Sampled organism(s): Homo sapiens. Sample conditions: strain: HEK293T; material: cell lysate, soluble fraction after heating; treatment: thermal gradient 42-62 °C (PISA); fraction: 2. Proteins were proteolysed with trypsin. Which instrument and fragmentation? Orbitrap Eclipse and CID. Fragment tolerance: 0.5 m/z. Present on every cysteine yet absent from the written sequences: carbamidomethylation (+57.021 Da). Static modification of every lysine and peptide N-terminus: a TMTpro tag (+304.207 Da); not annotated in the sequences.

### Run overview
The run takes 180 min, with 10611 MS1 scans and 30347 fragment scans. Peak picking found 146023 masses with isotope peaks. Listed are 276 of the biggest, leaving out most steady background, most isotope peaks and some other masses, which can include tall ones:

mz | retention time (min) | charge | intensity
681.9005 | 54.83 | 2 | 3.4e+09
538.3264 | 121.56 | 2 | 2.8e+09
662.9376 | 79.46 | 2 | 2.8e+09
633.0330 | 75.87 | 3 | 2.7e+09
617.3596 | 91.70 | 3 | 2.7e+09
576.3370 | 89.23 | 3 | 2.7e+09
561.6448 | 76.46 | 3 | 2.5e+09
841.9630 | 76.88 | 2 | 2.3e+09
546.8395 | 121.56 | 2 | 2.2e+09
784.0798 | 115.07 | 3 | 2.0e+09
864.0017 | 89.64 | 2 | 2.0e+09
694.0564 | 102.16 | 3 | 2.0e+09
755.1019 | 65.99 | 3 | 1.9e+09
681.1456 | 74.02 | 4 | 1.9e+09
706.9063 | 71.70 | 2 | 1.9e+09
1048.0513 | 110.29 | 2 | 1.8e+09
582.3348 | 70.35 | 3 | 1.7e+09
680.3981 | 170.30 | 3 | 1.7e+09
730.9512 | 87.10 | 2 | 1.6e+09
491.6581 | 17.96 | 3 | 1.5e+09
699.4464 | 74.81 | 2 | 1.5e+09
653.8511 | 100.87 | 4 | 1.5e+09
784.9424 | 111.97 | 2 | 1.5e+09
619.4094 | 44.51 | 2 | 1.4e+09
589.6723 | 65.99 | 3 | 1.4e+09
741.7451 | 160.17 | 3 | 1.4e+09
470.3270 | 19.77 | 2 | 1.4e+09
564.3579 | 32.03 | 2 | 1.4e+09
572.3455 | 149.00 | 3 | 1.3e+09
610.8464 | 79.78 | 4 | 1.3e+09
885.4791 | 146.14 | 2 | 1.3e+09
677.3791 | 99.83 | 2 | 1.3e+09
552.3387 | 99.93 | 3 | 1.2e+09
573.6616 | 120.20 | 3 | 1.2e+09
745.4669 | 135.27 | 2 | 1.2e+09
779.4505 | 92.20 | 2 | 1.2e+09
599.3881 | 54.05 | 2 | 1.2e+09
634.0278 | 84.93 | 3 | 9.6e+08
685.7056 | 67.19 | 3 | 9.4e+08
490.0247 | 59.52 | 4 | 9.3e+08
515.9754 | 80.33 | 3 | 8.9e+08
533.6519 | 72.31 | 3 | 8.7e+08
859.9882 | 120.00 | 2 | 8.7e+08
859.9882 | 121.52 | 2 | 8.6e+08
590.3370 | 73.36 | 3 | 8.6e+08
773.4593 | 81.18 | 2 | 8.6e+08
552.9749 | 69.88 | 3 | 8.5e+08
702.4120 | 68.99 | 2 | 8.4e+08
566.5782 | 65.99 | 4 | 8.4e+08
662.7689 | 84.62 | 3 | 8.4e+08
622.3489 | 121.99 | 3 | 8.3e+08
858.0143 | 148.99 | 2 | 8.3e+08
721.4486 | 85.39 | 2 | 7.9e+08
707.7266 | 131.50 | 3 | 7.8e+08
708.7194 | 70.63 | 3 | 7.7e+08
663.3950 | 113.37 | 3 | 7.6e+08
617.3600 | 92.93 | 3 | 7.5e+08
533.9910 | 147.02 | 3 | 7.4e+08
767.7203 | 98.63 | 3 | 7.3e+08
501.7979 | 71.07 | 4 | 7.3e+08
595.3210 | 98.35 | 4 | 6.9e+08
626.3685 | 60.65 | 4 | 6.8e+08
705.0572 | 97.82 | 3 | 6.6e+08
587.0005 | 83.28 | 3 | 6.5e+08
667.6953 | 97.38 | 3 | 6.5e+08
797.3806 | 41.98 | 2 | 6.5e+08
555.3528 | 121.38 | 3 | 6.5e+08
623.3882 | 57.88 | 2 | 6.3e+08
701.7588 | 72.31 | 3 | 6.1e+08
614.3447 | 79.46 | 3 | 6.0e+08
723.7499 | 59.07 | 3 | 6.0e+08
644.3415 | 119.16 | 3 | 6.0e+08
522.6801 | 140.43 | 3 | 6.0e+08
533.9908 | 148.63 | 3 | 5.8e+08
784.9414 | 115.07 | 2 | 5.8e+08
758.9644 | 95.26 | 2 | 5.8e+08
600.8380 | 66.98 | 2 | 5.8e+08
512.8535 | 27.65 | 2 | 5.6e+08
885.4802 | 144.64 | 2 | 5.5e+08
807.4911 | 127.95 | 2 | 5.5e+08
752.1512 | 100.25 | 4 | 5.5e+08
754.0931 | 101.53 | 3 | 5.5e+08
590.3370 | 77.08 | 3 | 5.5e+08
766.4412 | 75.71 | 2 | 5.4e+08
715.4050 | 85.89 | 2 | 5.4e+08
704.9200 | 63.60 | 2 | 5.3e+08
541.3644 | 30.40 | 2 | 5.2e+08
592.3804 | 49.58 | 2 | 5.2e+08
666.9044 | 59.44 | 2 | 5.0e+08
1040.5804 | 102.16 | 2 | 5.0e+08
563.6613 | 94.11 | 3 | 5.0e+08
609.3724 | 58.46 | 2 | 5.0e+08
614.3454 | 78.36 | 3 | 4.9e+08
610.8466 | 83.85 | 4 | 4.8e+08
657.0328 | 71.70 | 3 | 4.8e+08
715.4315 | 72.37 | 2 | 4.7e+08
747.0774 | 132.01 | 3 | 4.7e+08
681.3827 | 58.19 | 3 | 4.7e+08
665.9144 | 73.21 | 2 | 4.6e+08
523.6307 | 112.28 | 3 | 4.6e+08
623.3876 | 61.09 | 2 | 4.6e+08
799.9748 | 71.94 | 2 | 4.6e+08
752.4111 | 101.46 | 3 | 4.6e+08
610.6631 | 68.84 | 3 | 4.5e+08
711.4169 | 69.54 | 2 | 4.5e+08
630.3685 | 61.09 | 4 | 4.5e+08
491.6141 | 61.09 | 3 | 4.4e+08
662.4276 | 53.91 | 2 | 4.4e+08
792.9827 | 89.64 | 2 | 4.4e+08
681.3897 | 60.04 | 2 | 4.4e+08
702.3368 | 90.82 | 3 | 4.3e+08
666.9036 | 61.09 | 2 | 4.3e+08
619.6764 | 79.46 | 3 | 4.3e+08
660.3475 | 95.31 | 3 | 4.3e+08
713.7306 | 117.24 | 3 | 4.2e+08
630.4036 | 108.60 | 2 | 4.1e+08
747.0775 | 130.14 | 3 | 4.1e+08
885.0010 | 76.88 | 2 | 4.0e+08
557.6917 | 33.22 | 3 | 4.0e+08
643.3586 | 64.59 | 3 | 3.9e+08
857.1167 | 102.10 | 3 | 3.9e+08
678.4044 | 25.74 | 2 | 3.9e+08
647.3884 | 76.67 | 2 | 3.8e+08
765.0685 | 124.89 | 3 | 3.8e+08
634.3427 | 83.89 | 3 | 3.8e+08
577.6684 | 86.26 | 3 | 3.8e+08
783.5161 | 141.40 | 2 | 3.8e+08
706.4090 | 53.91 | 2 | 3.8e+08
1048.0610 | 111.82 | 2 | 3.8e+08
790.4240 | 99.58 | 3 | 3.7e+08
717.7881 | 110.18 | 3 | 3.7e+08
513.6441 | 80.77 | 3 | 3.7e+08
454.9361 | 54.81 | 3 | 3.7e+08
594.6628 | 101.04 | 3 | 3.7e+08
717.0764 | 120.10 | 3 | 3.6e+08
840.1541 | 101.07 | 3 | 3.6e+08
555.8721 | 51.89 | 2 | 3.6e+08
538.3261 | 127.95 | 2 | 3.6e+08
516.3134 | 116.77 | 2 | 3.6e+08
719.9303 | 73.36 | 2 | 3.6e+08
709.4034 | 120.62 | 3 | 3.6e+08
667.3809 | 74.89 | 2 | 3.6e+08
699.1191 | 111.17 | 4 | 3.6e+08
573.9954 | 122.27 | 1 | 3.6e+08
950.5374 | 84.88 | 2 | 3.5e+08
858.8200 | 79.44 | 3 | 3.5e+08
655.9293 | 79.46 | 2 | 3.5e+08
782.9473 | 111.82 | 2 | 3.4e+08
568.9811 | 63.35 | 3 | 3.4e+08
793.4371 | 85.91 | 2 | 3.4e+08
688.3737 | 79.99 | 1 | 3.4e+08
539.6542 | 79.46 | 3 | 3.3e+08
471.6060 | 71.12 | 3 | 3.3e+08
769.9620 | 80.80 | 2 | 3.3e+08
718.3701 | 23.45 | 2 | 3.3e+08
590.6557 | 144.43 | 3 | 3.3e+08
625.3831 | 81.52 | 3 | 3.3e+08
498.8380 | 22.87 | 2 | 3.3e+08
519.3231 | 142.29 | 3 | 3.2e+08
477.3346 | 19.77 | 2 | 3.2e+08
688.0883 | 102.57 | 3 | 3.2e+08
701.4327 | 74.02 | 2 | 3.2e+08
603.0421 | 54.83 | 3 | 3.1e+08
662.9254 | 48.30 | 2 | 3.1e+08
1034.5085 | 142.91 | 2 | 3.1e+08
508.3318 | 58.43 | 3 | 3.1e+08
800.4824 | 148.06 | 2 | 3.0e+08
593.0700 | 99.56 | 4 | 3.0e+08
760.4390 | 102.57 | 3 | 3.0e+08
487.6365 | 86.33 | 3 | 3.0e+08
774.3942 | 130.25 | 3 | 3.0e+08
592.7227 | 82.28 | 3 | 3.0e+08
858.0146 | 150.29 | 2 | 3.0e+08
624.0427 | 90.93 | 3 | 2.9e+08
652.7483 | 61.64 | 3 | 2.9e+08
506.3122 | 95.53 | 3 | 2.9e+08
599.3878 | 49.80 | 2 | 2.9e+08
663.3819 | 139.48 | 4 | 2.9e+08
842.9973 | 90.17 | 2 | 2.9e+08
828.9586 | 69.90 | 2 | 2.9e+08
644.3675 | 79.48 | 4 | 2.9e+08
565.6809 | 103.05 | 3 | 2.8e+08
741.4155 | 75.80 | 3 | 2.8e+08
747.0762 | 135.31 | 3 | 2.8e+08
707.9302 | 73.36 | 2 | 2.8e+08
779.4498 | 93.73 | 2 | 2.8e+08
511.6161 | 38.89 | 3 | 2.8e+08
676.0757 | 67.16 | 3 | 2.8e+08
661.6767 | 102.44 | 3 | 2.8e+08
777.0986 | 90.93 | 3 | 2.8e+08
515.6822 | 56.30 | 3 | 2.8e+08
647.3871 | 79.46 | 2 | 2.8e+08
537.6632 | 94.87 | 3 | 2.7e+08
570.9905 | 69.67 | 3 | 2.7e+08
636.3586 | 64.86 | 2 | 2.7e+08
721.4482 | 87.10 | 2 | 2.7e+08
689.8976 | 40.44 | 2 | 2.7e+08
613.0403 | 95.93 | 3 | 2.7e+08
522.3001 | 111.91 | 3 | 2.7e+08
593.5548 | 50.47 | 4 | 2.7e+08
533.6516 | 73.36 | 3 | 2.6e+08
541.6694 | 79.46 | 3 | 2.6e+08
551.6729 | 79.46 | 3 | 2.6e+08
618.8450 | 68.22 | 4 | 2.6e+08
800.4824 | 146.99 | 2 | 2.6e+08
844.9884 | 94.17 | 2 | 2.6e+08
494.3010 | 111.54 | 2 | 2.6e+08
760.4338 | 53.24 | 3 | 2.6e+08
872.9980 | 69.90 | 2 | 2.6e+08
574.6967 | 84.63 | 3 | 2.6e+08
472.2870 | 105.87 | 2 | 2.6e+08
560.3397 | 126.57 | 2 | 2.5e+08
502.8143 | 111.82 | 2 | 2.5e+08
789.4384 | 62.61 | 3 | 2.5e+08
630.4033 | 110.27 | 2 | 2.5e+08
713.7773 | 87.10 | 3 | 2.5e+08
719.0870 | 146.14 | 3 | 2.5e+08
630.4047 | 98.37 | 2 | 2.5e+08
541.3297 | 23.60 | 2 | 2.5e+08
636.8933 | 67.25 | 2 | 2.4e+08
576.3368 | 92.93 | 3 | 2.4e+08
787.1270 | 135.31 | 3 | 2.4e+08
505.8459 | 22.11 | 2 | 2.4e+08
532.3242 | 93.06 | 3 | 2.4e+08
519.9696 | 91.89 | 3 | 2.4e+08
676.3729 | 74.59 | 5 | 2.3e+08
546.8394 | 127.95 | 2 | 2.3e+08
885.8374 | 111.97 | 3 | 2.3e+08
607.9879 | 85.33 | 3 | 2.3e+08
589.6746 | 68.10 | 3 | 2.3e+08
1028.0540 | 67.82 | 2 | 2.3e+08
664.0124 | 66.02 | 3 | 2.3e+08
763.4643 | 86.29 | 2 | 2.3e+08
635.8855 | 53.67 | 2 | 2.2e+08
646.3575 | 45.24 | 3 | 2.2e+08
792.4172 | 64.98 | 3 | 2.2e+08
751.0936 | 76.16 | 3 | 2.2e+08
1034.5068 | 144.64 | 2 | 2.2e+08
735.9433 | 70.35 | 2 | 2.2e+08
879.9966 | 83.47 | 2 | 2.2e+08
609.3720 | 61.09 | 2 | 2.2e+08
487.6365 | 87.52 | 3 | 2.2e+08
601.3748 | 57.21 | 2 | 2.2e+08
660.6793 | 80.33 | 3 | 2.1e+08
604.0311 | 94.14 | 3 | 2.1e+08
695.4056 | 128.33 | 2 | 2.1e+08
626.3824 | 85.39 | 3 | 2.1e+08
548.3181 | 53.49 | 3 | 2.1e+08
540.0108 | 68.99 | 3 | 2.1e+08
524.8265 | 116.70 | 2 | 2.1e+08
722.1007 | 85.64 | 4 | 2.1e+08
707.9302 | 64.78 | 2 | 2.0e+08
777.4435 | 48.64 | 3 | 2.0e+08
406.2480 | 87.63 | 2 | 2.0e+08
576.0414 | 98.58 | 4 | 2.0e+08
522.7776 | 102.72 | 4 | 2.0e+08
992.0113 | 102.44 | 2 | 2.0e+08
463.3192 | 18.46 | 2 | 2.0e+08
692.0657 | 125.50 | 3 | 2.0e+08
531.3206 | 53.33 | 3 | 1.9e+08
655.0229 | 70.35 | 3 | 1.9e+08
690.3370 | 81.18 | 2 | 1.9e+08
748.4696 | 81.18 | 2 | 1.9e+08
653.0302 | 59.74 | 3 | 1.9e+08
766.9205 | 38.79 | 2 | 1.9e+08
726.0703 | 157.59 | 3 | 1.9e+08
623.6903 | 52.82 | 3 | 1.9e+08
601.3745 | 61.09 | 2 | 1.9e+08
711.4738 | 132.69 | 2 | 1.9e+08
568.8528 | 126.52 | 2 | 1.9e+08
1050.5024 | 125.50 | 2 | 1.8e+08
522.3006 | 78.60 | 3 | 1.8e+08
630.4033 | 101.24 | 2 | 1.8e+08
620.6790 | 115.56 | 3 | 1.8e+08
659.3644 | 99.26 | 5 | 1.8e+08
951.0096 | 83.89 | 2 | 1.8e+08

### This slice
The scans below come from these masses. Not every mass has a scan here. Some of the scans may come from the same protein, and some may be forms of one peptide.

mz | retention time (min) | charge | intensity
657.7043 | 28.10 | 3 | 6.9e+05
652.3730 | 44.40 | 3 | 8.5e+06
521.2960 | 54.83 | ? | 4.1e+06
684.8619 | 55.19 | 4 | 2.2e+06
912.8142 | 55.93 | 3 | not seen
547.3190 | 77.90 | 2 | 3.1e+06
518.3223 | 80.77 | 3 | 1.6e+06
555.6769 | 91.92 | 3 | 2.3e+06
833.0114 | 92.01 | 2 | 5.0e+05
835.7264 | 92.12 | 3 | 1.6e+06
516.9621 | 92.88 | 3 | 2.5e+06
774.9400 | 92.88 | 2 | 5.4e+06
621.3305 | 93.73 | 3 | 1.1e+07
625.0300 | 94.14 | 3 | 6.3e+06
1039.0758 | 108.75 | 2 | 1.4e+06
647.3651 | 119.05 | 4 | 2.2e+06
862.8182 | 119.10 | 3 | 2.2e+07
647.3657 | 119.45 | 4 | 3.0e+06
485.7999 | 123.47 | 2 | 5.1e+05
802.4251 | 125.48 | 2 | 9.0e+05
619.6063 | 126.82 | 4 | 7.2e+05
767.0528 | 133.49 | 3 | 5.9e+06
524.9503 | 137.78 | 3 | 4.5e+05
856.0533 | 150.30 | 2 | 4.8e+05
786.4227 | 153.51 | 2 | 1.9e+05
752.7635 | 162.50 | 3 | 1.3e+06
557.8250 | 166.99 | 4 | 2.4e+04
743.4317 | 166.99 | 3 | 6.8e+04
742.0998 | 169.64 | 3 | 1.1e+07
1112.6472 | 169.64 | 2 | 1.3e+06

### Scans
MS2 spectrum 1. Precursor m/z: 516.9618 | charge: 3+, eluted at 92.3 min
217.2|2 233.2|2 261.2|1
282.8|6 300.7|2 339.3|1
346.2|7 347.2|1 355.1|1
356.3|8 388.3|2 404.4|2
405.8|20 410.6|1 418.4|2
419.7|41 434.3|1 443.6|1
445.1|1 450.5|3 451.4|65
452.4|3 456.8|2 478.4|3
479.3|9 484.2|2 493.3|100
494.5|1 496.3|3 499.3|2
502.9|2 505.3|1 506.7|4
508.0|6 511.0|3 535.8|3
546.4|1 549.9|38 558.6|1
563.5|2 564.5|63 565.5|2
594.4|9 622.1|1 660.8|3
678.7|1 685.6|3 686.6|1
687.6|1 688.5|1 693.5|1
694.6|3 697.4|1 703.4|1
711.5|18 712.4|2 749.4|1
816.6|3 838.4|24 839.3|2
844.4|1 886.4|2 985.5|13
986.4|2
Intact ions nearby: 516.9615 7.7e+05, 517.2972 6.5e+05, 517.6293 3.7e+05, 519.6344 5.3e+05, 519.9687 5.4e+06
Sequence: ECPFFIK
Certainty: confident, 99%
Assigned peaks: 282.8 y2(2+), 356.3 y3(2+), 419.7 b4(2+), 451.4 y1, 452.4 y1 M+1, 478.4 y5(2+), 493.3 b5(2+), 511.0 parent-18(3+), 549.9 b6(2+), 564.5 y2, 565.5 y2 M+1, 594.4 b2, 694.6 y3-17, 711.5 y3, 712.4 y3 M+1, 838.4 b4, 839.3 b4 M+1, 985.5 b5, 986.4 b5 M+1

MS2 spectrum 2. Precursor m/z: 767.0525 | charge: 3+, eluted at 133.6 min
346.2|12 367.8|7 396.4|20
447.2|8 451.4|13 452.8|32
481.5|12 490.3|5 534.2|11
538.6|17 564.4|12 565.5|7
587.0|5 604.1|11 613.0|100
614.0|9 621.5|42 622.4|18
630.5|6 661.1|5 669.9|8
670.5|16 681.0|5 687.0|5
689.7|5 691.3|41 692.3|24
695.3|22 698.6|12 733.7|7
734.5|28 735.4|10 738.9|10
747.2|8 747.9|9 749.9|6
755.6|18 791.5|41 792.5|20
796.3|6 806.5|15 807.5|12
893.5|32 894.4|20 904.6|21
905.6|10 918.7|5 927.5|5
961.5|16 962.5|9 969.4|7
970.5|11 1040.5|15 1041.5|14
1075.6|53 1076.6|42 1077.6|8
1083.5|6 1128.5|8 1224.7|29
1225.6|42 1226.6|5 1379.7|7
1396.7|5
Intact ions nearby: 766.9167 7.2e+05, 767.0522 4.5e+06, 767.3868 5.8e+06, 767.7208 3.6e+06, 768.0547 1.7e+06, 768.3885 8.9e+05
Sequence: GQMLGLGNPSFSDPFTGGGR
Certainty: confident, 99%
Assigned peaks: 346.2 y4, 367.8 b4(2+), 396.4 b5(2+), 447.2 y5, 452.8 b6(2+), 481.5 b7(2+), 490.3 b2, 538.6 b8(2+), 564.4 y11(2+), 613.0 y12(2+), 621.5 b10-18(2+) or b3, 630.5 b10(2+), 669.9 y13(2+), 691.3 y7, 692.3 y7 M+1, 698.6 y14(2+), 734.5 b4, 735.4 b4 M+1, 791.5 b5, 792.5 b5 M+1, 806.5 y8, 893.5 y9, 894.4 y9 M+1, 904.6 b6, 961.5 b7, 962.5 b7 M+1, 1040.5 y10, 1075.6 b8, 1076.6 b8 M+1, 1224.7 y12

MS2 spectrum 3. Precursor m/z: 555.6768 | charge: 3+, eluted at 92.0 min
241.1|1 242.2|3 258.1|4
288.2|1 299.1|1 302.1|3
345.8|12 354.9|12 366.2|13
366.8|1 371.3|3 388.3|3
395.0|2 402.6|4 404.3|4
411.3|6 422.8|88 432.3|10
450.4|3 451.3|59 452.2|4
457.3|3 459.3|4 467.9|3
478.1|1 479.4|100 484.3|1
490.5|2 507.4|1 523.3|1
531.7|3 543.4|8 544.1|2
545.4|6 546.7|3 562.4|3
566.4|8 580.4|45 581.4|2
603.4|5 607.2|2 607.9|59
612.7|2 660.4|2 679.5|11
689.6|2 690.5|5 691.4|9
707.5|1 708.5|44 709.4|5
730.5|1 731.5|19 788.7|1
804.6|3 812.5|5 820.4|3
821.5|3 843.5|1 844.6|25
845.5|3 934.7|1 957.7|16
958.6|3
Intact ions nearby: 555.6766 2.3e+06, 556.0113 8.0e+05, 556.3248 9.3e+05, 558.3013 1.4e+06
Sequence: NAIQLLQEK
Certainty: confident, 99%
Assigned peaks: 354.9 y3(2+), 366.2 b4(2+), 411.3 y4(2+), 422.8 b5(2+), 451.3 y1, 452.2 y1 M+1, 467.9 y5(2+), 479.4 b6(2+), 490.5 b2, 543.4 b7(2+), 562.4 y2-18, 580.4 y2, 581.4 y2 M+1, 603.4 b3, 607.9 b8(2+), 690.5 y3-18, 691.4 y3-17, 708.5 y3, 709.4 y3 M+1, 731.5 b4, 844.6 b5, 845.5 b5 M+1, 934.7 y5, 957.7 b6, 958.6 b6 M+1

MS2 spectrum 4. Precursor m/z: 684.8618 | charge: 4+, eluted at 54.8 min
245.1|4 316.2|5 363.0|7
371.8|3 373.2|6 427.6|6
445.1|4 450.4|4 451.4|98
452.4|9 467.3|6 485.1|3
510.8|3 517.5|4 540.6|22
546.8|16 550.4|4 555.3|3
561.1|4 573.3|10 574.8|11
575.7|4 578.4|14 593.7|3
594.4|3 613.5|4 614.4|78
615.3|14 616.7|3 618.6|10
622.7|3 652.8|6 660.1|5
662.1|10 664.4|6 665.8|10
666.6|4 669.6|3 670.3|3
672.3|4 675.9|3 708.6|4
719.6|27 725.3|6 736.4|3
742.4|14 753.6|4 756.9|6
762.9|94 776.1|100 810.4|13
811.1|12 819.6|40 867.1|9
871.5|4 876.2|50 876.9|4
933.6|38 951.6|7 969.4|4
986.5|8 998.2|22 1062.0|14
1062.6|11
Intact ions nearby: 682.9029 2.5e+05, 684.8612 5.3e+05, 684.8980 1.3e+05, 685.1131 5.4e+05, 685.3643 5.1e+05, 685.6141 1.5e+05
Sequence: RTGSNISGASSDISLDEQYK
Certainty: confident, 99%
Assigned peaks: 451.4 y1, 452.4 y1 M+1, 574.8 b9(2+), 614.4 y2, 615.3 y2 M+1, 618.6 b10(2+), 662.1 b11(2+), 719.6 b12(2+), 742.4 y3, 776.1 b13(2+), 810.4 b14-18(2+), 819.6 b14(2+), 867.1 b15-18(2+), 871.5 y4, 876.2 b15(2+), 933.6 b6 or b16(2+), 986.5 y5, 998.2 b17(2+), 1062.0 b18(2+)

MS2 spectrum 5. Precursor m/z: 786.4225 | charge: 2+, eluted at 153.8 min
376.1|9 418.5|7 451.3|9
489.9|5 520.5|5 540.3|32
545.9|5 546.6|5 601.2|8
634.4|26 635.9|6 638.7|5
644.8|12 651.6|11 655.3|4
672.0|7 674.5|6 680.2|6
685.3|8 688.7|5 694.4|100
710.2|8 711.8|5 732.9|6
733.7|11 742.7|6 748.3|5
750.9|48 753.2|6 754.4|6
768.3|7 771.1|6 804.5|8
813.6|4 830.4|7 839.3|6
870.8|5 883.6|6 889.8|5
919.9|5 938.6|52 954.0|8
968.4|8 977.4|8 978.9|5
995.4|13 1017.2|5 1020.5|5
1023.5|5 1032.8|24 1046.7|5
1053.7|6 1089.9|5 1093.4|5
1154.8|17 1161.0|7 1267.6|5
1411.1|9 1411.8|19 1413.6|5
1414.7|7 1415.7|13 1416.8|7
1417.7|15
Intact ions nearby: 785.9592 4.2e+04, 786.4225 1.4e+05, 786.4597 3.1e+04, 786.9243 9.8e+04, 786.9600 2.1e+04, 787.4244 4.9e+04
Sequence: ITDVALDFW[+31.9898]R
Certainty: fairly confident, 85%
Assigned peaks: 376.1 y2-17 or y5-18(2+), 418.5 b1, 540.3 y3, 634.4 b3, 655.3 y4, 733.7 b4, 768.3 y5, 804.5 b5, 839.3 y6, 938.6 y7, 1032.8 b7, 1053.7 y8, 1154.8 y9

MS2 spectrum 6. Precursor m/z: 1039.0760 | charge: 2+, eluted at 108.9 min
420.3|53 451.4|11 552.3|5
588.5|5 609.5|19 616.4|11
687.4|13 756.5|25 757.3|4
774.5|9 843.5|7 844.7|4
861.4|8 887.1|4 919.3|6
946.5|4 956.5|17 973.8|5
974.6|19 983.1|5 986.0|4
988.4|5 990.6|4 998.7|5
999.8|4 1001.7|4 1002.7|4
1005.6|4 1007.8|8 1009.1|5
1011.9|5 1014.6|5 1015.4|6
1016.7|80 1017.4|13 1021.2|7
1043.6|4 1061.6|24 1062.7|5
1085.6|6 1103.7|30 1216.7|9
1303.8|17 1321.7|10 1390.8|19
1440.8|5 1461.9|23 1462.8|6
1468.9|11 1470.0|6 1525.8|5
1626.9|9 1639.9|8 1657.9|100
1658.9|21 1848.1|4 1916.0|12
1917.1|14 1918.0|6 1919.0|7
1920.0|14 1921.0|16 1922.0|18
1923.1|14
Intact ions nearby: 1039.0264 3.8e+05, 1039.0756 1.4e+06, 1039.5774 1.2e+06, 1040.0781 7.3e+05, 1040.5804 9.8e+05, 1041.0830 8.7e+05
Sequence: DPVASSLSPYFGTK
Certainty: confident, 99%
Assigned peaks: 420.3 b1, 451.4 y1, 588.5 a3, 609.5 y3, 616.4 b3, 687.4 b4, 756.5 y4 or b5-18, 774.5 b5, 843.5 b6-18, 844.7 b6-18 M+1, 861.4 b6, 956.5 b7-18, 974.6 b7, 998.7 y6-18, 999.8 y6-18 M+1, 1016.7 y6, 1043.6 b8-18, 1061.6 b8, 1062.7 b8 M+1, 1085.6 y7-18, 1103.7 y7, 1216.7 y8, 1303.8 y9, 1321.7 b10, 1390.8 y10, 1440.8 a11, 1461.9 y11, 1462.8 y11 M+1, 1468.9 b11, 1470.0 b11 M+1, 1525.8 b12, 1626.9 b13, 1639.9 y13-18, 1657.9 y13, 1658.9 y13 M+1

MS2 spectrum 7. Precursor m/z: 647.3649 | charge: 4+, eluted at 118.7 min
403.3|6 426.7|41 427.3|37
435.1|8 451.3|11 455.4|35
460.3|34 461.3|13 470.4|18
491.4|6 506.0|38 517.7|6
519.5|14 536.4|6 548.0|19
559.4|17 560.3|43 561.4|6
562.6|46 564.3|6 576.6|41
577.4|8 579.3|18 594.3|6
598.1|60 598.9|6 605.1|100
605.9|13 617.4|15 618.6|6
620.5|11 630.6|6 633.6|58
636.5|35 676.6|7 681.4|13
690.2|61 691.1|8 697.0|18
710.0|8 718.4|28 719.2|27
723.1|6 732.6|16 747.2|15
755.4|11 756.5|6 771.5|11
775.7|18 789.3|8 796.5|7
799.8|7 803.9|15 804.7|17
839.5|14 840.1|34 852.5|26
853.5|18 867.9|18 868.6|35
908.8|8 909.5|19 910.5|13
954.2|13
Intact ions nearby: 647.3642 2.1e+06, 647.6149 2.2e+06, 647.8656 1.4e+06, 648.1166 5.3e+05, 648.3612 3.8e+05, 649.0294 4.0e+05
Sequence: GVVGPGPAAIAALGGGGAGPPVVGGGGGR
Certainty: confident, 99%
Assigned peaks: 403.3 y5, 455.4 y11(2+), 460.3 y6, 519.5 y13(2+), 548.0 y14(2+), 559.4 y7, 560.3 b3, 561.4 b3 M+1, 576.6 y15(2+), 605.1 y16(2+), 617.4 b4, 618.6 b4 M+1, 697.0 y18(2+), 718.4 b14(2+), 732.6 y19(2+), 747.2 b15(2+), 755.4 y9, 756.5 y9 M+1, 771.5 b6, 775.7 b16(2+), 789.3 y20(2+), 839.5 b18(2+), 852.5 y10, 853.5 y10 M+1, 867.9 b19(2+), 868.6 b7, 908.8 y23(2+), 909.5 y11, 910.5 y11 M+1

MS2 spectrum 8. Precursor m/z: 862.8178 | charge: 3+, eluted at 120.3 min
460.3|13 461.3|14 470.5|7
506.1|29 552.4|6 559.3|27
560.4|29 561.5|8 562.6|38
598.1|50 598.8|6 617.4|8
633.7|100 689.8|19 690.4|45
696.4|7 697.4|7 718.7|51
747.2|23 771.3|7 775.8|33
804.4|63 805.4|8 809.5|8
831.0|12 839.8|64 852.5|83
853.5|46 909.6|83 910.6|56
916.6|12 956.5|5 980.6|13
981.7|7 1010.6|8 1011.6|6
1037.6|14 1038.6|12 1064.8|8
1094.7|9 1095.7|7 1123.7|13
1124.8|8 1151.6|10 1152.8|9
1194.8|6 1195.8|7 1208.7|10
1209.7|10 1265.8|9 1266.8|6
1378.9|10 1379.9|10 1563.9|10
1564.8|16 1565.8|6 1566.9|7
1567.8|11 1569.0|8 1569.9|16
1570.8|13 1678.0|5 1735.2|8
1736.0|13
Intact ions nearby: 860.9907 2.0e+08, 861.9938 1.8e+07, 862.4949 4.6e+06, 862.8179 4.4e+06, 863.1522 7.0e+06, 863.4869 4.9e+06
Same neutral mass as scan 7, in a different charge state, but 2 min later. Shared peaks include that scan's b14(2+), b15(2+), b16(2+), b18(2+), y6, y7, y10 and y11.
Sequence: GVVGPGPAAIAALGGGGAGPPVVGGGGGR
Certainty: confident, 99%
Assigned peaks: 460.3 y6, 461.3 b2, 470.5 b8(2+), 506.1 b9(2+), 559.3 y7, 560.4 b3, 561.5 b3 M+1, 562.6 b10(2+), 598.1 b11(2+), 617.4 b4, 633.7 b12(2+), 696.4 b5-18, 718.7 b14(2+), 747.2 b15(2+), 775.8 b16(2+), 804.4 b17(2+), 839.8 b18(2+), 852.5 y10, 853.5 y10 M+1, 909.6 y11, 910.6 y11 M+1, 916.6 b20(2+), 980.6 y12, 981.7 y12 M+1, 1010.6 b9, 1011.6 b9 M+1, 1037.6 y13, 1094.7 y14, 1123.7 b10, 1124.8 b10 M+1, 1151.6 y15, 1194.8 b11, 1208.7 y16, 1209.7 y16 M+1, 1265.8 b12, 1266.8 b12 M+1, 1378.9 b13, 1379.9 b13 M+1, 1678.0 b18, 1735.2 b19

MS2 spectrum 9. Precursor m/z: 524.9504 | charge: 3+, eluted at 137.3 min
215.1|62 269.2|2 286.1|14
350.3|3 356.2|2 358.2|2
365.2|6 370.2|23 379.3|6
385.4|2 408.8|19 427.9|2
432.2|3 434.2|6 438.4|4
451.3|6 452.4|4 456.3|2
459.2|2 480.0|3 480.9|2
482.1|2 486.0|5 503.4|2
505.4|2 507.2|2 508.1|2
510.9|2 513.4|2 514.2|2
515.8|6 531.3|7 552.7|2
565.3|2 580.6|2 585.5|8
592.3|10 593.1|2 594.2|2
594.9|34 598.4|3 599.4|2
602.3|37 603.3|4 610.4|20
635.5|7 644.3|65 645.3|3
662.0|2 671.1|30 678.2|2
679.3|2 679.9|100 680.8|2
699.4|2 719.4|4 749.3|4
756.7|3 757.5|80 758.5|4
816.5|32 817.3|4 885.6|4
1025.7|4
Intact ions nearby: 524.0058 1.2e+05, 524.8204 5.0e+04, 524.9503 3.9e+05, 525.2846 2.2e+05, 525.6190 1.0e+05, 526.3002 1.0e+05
Sequence: FGTFPGNYVAPV
Certainty: confident, 99%
Assigned peaks: 215.1 y2, 286.1 y3, 408.8 y8(2+), 513.4 b7(2+), 592.3 b3-18, 594.9 b8(2+), 610.4 b3, 644.3 b9(2+), 671.1 b10-18(2+), 679.9 b10(2+), 719.4 y7, 757.5 b4, 758.5 b4 M+1, 816.5 y8, 817.3 y8 M+1, 1025.7 b7

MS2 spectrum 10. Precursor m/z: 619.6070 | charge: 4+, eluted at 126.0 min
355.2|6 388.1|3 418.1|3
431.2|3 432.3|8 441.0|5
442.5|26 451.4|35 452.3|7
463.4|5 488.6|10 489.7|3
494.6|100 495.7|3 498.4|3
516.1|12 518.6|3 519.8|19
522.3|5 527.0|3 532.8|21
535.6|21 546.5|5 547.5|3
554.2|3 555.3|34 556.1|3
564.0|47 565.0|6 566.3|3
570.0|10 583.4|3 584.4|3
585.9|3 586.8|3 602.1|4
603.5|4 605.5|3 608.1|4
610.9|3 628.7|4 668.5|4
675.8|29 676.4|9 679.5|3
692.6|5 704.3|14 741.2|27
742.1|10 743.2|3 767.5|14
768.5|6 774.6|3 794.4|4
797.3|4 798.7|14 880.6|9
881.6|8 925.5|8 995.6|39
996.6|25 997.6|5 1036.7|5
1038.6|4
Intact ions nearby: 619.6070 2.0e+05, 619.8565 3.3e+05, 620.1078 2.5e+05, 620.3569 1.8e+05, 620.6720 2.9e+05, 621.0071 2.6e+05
Sequence: LSDFIDPQEGWKK
Certainty: confident, 99%
Assigned peaks: 442.5 y2(2+), 451.4 y1, 452.3 y1 M+1, 494.6 y7(3+), 532.8 y8(3+), 535.6 y3(2+), 564.0 y4(2+), 675.8 b9(2+), 692.6 y6(2+), 704.3 b10(2+), 741.2 y7(2+), 767.5 b4, 768.5 b4 M+1, 798.7 y8(2+), 880.6 b5, 995.6 b6, 996.6 b6 M+1

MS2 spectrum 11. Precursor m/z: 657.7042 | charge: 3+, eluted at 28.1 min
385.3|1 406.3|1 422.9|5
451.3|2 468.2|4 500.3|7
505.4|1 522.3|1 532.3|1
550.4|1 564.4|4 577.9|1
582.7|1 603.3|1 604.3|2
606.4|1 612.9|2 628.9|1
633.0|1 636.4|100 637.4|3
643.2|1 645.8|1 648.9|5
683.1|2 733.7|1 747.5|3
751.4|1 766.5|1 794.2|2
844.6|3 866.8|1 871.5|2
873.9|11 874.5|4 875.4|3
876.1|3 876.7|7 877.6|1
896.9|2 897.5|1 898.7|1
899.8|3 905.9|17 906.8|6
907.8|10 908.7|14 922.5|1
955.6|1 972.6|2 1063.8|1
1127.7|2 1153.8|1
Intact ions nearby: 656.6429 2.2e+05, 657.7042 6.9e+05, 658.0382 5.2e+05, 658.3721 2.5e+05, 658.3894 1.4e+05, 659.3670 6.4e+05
Sequence: TVTCPM[+15.9949]SGKPLR
Certainty: fairly confident, 90%
Assigned peaks: 794.2 b9(2+), 874.5 y5

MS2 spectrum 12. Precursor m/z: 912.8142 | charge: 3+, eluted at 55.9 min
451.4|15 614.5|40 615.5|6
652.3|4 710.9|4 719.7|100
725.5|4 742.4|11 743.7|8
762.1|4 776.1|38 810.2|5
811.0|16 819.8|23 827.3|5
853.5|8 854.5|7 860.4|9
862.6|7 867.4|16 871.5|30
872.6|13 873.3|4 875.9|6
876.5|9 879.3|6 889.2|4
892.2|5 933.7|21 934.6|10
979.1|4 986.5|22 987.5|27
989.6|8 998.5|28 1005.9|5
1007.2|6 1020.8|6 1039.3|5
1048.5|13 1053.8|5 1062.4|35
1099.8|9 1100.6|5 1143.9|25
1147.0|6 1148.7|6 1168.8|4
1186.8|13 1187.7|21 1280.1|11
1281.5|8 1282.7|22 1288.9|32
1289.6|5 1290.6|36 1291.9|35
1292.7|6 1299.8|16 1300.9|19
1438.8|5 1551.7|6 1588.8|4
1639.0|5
Same neutral mass as scan 4, in a different charge state. Shared peaks include that scan's b12(2+), b13(2+), b14(2+), b18(2+), y1, y2, y4 and y5.
Sequence: RTGSNISGASSDISLDEQYK
Certainty: confident, 99%
Assigned peaks: 451.4 y1, 614.5 y2, 615.5 y2 M+1, 719.7 b12(2+), 725.5 y3-17, 742.4 y3 or y10-18(2+), 776.1 b13(2+), 819.8 b14(2+), 853.5 y4-18, 871.5 y4, 872.6 y4 M+1, 933.7 b16(2+) or b6, 986.5 y5, 1007.2 y16-18(2+), 1020.8 b7, 1062.4 b18(2+), 1099.8 y6, 1100.6 y6 M+1, 1143.9 b19(2+), 1148.7 b9, 1168.8 y7-18, 1186.8 y7, 1282.7 y8-17, 1299.8 y8, 1588.8 y11

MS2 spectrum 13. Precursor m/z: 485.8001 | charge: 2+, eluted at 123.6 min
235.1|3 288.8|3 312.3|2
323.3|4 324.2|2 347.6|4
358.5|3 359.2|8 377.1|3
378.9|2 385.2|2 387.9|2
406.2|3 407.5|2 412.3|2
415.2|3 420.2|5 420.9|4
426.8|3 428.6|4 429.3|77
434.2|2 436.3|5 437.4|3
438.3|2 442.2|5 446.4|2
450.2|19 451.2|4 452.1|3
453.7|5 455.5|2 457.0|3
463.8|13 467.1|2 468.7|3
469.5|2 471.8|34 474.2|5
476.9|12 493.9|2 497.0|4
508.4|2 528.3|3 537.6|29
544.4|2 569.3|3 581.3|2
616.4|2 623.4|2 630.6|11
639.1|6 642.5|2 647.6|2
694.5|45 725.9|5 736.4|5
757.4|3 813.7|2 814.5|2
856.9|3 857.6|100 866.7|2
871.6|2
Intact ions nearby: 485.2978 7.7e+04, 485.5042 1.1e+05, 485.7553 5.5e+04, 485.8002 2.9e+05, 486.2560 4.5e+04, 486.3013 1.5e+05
Sequence: no peptide assigned

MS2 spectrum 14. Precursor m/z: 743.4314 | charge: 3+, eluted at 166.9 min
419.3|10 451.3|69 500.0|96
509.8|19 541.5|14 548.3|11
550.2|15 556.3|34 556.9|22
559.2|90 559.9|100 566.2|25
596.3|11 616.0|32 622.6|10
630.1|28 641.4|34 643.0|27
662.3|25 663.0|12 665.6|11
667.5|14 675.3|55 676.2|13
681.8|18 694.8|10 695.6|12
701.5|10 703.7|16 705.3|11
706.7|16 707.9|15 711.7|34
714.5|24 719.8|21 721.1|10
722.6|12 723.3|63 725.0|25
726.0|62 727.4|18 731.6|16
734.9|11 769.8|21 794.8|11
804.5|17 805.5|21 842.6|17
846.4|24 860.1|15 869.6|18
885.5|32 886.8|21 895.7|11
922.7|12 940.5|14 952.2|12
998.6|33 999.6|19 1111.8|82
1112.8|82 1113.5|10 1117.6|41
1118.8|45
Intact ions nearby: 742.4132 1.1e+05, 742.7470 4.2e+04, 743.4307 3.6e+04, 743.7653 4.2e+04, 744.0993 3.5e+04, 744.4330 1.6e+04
Sequence: VGVDPLIIPTDYW[+3.9949]K
Certainty: fairly confident, 90%
Assigned peaks: 451.3 y1, 500.0 b7(2+), 556.3 b8(2+), 616.0 y7(2+), 641.4 y2, 675.3 b4, 676.2 b4 M+1, 804.5 y3, 885.5 b6, 998.6 b7, 999.6 b7 M+1, 1111.8 b8, 1117.6 y6

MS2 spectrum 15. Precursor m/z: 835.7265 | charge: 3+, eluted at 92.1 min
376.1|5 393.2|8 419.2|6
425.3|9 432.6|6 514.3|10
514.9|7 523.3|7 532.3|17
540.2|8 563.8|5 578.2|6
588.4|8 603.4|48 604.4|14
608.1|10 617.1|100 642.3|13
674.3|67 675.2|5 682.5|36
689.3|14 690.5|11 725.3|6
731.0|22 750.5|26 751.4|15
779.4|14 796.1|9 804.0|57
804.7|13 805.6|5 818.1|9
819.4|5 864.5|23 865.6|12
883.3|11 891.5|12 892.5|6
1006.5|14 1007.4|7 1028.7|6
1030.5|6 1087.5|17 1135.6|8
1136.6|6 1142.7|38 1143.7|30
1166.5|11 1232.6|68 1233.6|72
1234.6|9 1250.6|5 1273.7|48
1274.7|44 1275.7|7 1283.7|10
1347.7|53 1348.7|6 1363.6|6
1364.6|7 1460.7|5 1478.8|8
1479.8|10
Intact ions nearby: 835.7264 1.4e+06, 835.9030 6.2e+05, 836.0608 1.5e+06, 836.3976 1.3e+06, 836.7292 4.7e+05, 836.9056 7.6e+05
Sequence: NIAFNYDMPEDSDTYLHR
Certainty: confident, 99%
Assigned peaks: 419.2 b1, 425.3 y3, 532.3 b2, 588.4 y4, 603.4 b3, 604.4 b3 M+1, 608.1 y10-18(2+), 617.1 y10(2+), 682.5 y11(2+), 689.3 y5, 731.0 y12-18(2+), 750.5 b4, 751.4 b4 M+1, 864.5 b5, 865.6 b5 M+1, 891.5 y7, 892.5 y7 M+1, 1006.5 y8, 1007.4 y8 M+1, 1135.6 y9, 1136.6 y9 M+1, 1142.7 b7, 1143.7 b7 M+1, 1166.5 b17(2+), 1232.6 y10, 1273.7 b8, 1274.7 b8 M+1, 1363.6 y11, 1460.7 y12-18, 1478.8 y12

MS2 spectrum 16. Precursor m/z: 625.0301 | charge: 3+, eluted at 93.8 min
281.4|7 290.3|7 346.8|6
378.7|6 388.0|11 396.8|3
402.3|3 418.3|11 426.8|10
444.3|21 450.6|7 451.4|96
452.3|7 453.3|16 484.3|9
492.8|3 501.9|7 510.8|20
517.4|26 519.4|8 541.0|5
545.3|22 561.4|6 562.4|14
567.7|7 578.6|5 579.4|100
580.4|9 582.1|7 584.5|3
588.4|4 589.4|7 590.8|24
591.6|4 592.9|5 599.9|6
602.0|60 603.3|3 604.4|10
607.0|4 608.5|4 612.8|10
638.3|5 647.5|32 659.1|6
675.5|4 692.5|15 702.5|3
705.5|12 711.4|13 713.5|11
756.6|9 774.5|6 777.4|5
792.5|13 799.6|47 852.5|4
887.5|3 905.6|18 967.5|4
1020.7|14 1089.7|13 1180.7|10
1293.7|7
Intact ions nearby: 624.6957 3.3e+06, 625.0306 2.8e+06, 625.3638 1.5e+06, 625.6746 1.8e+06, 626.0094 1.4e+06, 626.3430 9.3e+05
Sequence: no confident match

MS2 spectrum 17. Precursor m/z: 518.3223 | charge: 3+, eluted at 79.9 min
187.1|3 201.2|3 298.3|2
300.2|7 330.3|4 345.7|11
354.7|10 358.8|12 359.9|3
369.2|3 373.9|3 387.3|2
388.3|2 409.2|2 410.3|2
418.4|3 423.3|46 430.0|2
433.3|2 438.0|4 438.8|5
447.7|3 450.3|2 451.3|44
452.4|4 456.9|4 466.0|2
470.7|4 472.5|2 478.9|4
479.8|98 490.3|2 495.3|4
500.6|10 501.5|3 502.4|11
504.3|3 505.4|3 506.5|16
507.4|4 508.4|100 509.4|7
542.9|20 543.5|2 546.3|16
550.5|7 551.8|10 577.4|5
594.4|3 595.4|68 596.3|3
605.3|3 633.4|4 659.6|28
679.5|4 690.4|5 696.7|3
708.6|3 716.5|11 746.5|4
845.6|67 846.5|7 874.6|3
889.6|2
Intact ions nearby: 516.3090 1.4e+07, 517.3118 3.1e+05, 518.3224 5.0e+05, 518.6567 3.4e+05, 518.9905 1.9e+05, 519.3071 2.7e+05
Sequence: LQIGELSGK
Certainty: confident, 99%
Assigned peaks: 345.7 y4-18(2+), 354.7 y4(2+), 358.8 b4(2+), 418.4 b1, 423.3 b5(2+), 451.3 y1, 452.4 y1 M+1, 479.8 b6(2+), 508.4 y2, 509.4 y2 M+1, 542.9 b8-18(2+), 546.3 b2, 551.8 b8(2+), 577.4 y3-18, 595.4 y3, 596.3 y3 M+1, 659.6 b3, 708.6 y4, 716.5 b4, 845.6 b5, 846.5 b5 M+1

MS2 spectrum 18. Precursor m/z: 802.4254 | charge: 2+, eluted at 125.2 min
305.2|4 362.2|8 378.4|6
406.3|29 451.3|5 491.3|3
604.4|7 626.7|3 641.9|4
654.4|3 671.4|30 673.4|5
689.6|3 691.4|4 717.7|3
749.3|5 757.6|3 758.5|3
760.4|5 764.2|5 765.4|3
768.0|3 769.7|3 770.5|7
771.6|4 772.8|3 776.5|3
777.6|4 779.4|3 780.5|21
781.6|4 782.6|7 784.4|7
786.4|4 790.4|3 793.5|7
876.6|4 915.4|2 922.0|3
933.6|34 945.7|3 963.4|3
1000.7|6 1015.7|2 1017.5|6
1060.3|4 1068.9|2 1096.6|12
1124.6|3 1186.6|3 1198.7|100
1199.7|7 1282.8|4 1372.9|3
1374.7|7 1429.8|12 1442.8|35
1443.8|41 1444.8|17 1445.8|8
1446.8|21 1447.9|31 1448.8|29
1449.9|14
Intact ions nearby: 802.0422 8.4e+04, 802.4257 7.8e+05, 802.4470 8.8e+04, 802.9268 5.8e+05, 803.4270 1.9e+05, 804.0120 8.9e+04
Sequence: TPTSIEYWFR
Certainty: confident, 99%
Assigned peaks: 305.2 y2-17, 378.4 a1, 406.3 b1, 491.3 y3-17, 604.4 b3, 654.4 y4-17, 671.4 y4, 673.4 b4-18, 691.4 b4, 776.5 a5, 786.4 b5-18, 793.5 parent-18(2+), 933.6 b6, 1096.6 b7, 1198.7 y9, 1199.7 y9 M+1, 1282.8 b8, 1429.8 b9

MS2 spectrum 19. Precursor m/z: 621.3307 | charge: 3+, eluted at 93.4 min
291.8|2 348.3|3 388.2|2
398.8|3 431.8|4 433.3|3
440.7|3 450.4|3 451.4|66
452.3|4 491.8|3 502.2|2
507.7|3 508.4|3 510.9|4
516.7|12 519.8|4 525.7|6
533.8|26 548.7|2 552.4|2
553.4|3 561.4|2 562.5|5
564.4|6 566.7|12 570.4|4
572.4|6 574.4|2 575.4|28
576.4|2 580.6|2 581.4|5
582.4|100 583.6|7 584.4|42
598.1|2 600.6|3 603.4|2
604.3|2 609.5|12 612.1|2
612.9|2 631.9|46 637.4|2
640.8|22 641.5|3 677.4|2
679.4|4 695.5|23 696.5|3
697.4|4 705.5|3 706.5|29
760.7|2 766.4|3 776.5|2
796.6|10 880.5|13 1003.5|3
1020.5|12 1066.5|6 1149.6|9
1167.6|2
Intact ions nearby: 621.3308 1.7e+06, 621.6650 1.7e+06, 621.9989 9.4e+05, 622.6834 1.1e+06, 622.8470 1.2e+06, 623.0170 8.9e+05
Sequence: QMDSNWTLMK
Certainty: confident, 99%
Assigned peaks: 348.3 y3(2+), 398.8 y4(2+), 431.8 b5-18(2+), 433.3 b1, 451.4 y1, 452.3 y1 M+1, 491.8 y5(2+), 533.8 b6(2+), 575.4 b7-18(2+), 582.4 y2, 583.6 y2 M+1, 584.4 b7(2+), 631.9 b8-18(2+), 640.8 b8(2+), 679.4 b3, 695.5 y3, 696.5 y3 M+1, 697.4 b9-18(2+), 706.5 b9(2+) or y9-18(2+), 766.4 b4, 796.6 y4, 880.5 b5, 1066.5 b6, 1149.6 b7-18, 1167.6 b7

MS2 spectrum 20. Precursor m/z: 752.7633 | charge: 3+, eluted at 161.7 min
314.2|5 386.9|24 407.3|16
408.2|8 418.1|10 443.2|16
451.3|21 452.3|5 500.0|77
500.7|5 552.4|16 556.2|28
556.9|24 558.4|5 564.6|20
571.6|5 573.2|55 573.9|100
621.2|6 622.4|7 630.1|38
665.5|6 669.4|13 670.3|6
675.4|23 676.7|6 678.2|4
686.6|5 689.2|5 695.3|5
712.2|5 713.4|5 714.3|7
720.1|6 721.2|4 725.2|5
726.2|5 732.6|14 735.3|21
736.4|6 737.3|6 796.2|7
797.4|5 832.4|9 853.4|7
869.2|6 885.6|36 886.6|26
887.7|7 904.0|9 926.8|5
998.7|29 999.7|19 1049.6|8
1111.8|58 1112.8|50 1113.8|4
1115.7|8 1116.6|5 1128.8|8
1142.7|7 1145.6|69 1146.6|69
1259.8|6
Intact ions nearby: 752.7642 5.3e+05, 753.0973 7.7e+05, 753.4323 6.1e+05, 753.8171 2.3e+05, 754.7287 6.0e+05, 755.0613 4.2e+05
Compared with scan 14, this peptide measures about 28.00 Da heavier. Shared peaks include that scan's b4, b6, b7, b7(2+), b8, b8(2+) and y1. Moved by the same mass, divided by the ion's charge: that scan's y2 to 669.4, y3 to 832.4, y6 to 1145.6, y7(2+) to 630.1.
Sequence: VGVDPLIIPTDYW[+31.9898]K
Certainty: fairly confident, 90%
Assigned peaks: 386.9 b5(2+), 443.2 b2-18 or b6(2+), 451.3 y1, 452.3 y1 M+1, 500.0 b7(2+), 556.2 b8(2+), 573.2 y6(2+), 630.1 y7(2+), 669.4 y2, 670.3 y2 M+1, 675.4 b4, 686.6 y8(2+), 832.4 y3, 885.6 b6, 886.6 b6 M+1, 998.7 b7, 999.7 b7 M+1, 1111.8 b8, 1112.8 b8 M+1, 1145.6 y6

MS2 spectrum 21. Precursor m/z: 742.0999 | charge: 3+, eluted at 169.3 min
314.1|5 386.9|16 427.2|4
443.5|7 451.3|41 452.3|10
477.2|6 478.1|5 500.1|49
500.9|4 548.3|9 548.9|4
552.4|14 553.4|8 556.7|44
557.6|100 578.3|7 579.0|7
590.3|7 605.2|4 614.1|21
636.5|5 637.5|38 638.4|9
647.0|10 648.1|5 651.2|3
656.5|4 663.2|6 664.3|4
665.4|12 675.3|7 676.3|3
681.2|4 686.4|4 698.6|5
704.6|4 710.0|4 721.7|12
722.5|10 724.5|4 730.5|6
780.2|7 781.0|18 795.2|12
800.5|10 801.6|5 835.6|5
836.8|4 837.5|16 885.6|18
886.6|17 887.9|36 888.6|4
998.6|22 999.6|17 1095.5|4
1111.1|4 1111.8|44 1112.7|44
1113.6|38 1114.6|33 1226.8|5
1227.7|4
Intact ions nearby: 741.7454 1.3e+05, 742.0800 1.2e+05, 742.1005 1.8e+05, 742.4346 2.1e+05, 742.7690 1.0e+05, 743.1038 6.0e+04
Relative to scan 14, this peptide measures about 3.99 Da lighter. The peaks in common include that scan's b6, b7(2+), b8, b8(2+) and y1. Shifted by that mass, divided by the ion's charge: that scan's y2 to 637.5, y3 to 800.5, y6 to 1113.6, y7(2+) to 614.1.
Sequence: VGVDPLIIPTDYWK
Certainty: confident, 99%
Assigned peaks: 386.9 b5(2+), 451.3 y1, 452.3 y1 M+1, 500.1 b7(2+), 556.7 b8(2+), 557.6 y6(2+), 614.1 y7(2+), 637.5 y2, 638.4 y2 M+1, 800.5 y3, 801.6 y3 M+1, 885.6 b6, 887.9 b13(2+), 998.6 b7 or y5-18, 1111.8 b8, 1113.6 y6, 1114.6 y6 M+1, 1226.8 y7, 1227.7 y7 M+1

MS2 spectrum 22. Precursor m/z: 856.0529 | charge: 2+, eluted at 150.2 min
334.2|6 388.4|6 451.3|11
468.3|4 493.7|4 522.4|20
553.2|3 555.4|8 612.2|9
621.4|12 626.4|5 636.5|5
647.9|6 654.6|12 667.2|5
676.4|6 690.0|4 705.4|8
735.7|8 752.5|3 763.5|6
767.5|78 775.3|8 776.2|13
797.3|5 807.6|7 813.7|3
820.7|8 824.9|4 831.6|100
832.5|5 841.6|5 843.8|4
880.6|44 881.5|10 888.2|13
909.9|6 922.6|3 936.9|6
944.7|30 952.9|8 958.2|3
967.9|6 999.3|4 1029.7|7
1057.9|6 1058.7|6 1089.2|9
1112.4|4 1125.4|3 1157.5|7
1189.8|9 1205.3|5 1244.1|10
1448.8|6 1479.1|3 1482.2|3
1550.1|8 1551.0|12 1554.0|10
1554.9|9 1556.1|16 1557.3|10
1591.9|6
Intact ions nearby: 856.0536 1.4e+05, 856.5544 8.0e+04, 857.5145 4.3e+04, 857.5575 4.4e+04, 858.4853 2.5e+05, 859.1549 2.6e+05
Sequence: YSVLLPLVAK
Certainty: confident, 99%
Assigned peaks: 451.3 y1, 468.3 b1, 522.4 y2, 555.4 b2, 621.4 y3, 626.4 a3, 636.5 b3-18, 654.6 b3, 767.5 b4, 831.6 y5, 832.5 y5 M+1, 880.6 b5, 881.5 b5 M+1, 944.7 y6, 1057.9 y7, 1189.8 b8

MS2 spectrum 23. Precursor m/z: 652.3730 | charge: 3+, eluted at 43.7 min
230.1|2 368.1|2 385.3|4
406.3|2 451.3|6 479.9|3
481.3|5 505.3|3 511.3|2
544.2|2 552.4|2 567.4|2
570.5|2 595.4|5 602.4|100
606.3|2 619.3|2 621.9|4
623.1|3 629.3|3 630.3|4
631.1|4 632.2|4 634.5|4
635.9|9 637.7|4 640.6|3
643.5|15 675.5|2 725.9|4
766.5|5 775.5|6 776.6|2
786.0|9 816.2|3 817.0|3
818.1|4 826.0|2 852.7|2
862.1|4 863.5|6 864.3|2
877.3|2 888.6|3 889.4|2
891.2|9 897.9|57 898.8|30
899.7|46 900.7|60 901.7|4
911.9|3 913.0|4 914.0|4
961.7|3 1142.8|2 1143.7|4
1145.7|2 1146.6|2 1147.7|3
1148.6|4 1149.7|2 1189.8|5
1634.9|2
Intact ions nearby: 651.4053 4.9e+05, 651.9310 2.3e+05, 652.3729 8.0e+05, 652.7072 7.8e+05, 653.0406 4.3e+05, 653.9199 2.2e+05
Sequence: TVTCPMSGKPLR
Certainty: fairly confident, 90%
Assigned peaks: 385.3 y3, 406.3 b1, 481.3 y6(2+), 505.3 b2, 595.4 y8(2+), 606.3 b3, 675.5 y9(2+), 725.9 y10(2+), 766.5 b4, 775.5 y11(2+), 786.0 b9(2+), 863.5 b5, 891.2 b11(2+), 961.7 y6, 1189.8 y8

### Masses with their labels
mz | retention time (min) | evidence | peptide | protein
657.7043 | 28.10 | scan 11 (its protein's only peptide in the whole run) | TVTCPM[+15.9949]SGKPLR | NOSIP (rests on one peptide)
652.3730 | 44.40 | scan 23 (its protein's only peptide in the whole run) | TVTCPMSGKPLR | NOSIP (rests on one peptide)
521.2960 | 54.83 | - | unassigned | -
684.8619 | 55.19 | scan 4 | RTGSNISGASSDISLDEQYK | OSBP
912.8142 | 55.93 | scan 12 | RTGSNISGASSDISLDEQYK | OSBP
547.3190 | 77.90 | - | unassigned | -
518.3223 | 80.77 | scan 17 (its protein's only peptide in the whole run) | LQIGELSGK | MTCL2 (rests on one peptide)
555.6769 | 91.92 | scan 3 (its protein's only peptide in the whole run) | NAIQLLQEK | STN1 (rests on one peptide)
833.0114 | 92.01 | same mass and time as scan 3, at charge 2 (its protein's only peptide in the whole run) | NAIQLLQEK | STN1 (rests on one peptide)
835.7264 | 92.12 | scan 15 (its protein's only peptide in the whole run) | NIAFNYDMPEDSDTYLHR | DDX39B (rests on one peptide)
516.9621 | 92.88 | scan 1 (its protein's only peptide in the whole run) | ECPFFIK | RP9 (rests on one peptide)
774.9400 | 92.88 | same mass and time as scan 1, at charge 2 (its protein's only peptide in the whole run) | ECPFFIK | RP9 (rests on one peptide)
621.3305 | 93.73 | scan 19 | QMDSNWTLMK | XPNPEP1
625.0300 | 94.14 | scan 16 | unassigned | -
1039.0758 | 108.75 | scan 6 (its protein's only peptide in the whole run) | DPVASSLSPYFGTK | MINPP1 (rests on one peptide)
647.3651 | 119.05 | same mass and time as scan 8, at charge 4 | GVVGPGPAAIAALGGGGAGPPVVGGGGGR | OSBP
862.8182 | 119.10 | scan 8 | GVVGPGPAAIAALGGGGAGPPVVGGGGGR | OSBP
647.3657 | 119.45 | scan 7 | GVVGPGPAAIAALGGGGAGPPVVGGGGGR | OSBP
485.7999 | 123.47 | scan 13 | unassigned | -
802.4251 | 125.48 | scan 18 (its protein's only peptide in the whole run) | TPTSIEYWFR | PPP2R3B (rests on one peptide)
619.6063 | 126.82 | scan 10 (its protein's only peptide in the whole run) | LSDFIDPQEGWKK | IRAK4 (rests on one peptide)
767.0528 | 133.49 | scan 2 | GQMLGLGNPSFSDPFTGGGR | PLAA
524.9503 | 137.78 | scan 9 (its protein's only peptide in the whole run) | FGTFPGNYVAPV | SORBS3 (rests on one peptide)
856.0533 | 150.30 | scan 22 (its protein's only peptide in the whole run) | YSVLLPLVAK | NUDT7 (rests on one peptide)
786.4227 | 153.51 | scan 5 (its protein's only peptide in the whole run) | ITDVALDFW[+31.9898]R | TOR1A (rests on one peptide)
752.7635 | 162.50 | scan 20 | VGVDPLIIPTDYW[+31.9898]K | XPNPEP1
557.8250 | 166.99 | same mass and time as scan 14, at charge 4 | VGVDPLIIPTDYW[+3.9949]K | XPNPEP1
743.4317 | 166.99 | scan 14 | VGVDPLIIPTDYW[+3.9949]K | XPNPEP1
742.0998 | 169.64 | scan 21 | VGVDPLIIPTDYWK | XPNPEP1
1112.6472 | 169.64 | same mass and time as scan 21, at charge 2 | VGVDPLIIPTDYWK | XPNPEP1

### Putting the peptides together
- Scans 4, 7, 8 and 12: 2 peptides of Oxysterol-binding protein 1 (OSBP, P22059). These scans cover residues 8-36 and 376-395 of its 807 residues.
- Scans 14, 19, 20 and 21: 2 peptides of Xaa-Pro aminopeptidase 1 (XPNPEP1, Q9NQW7). These scans cover residues 85-94 and 117-130 of its 623 residues.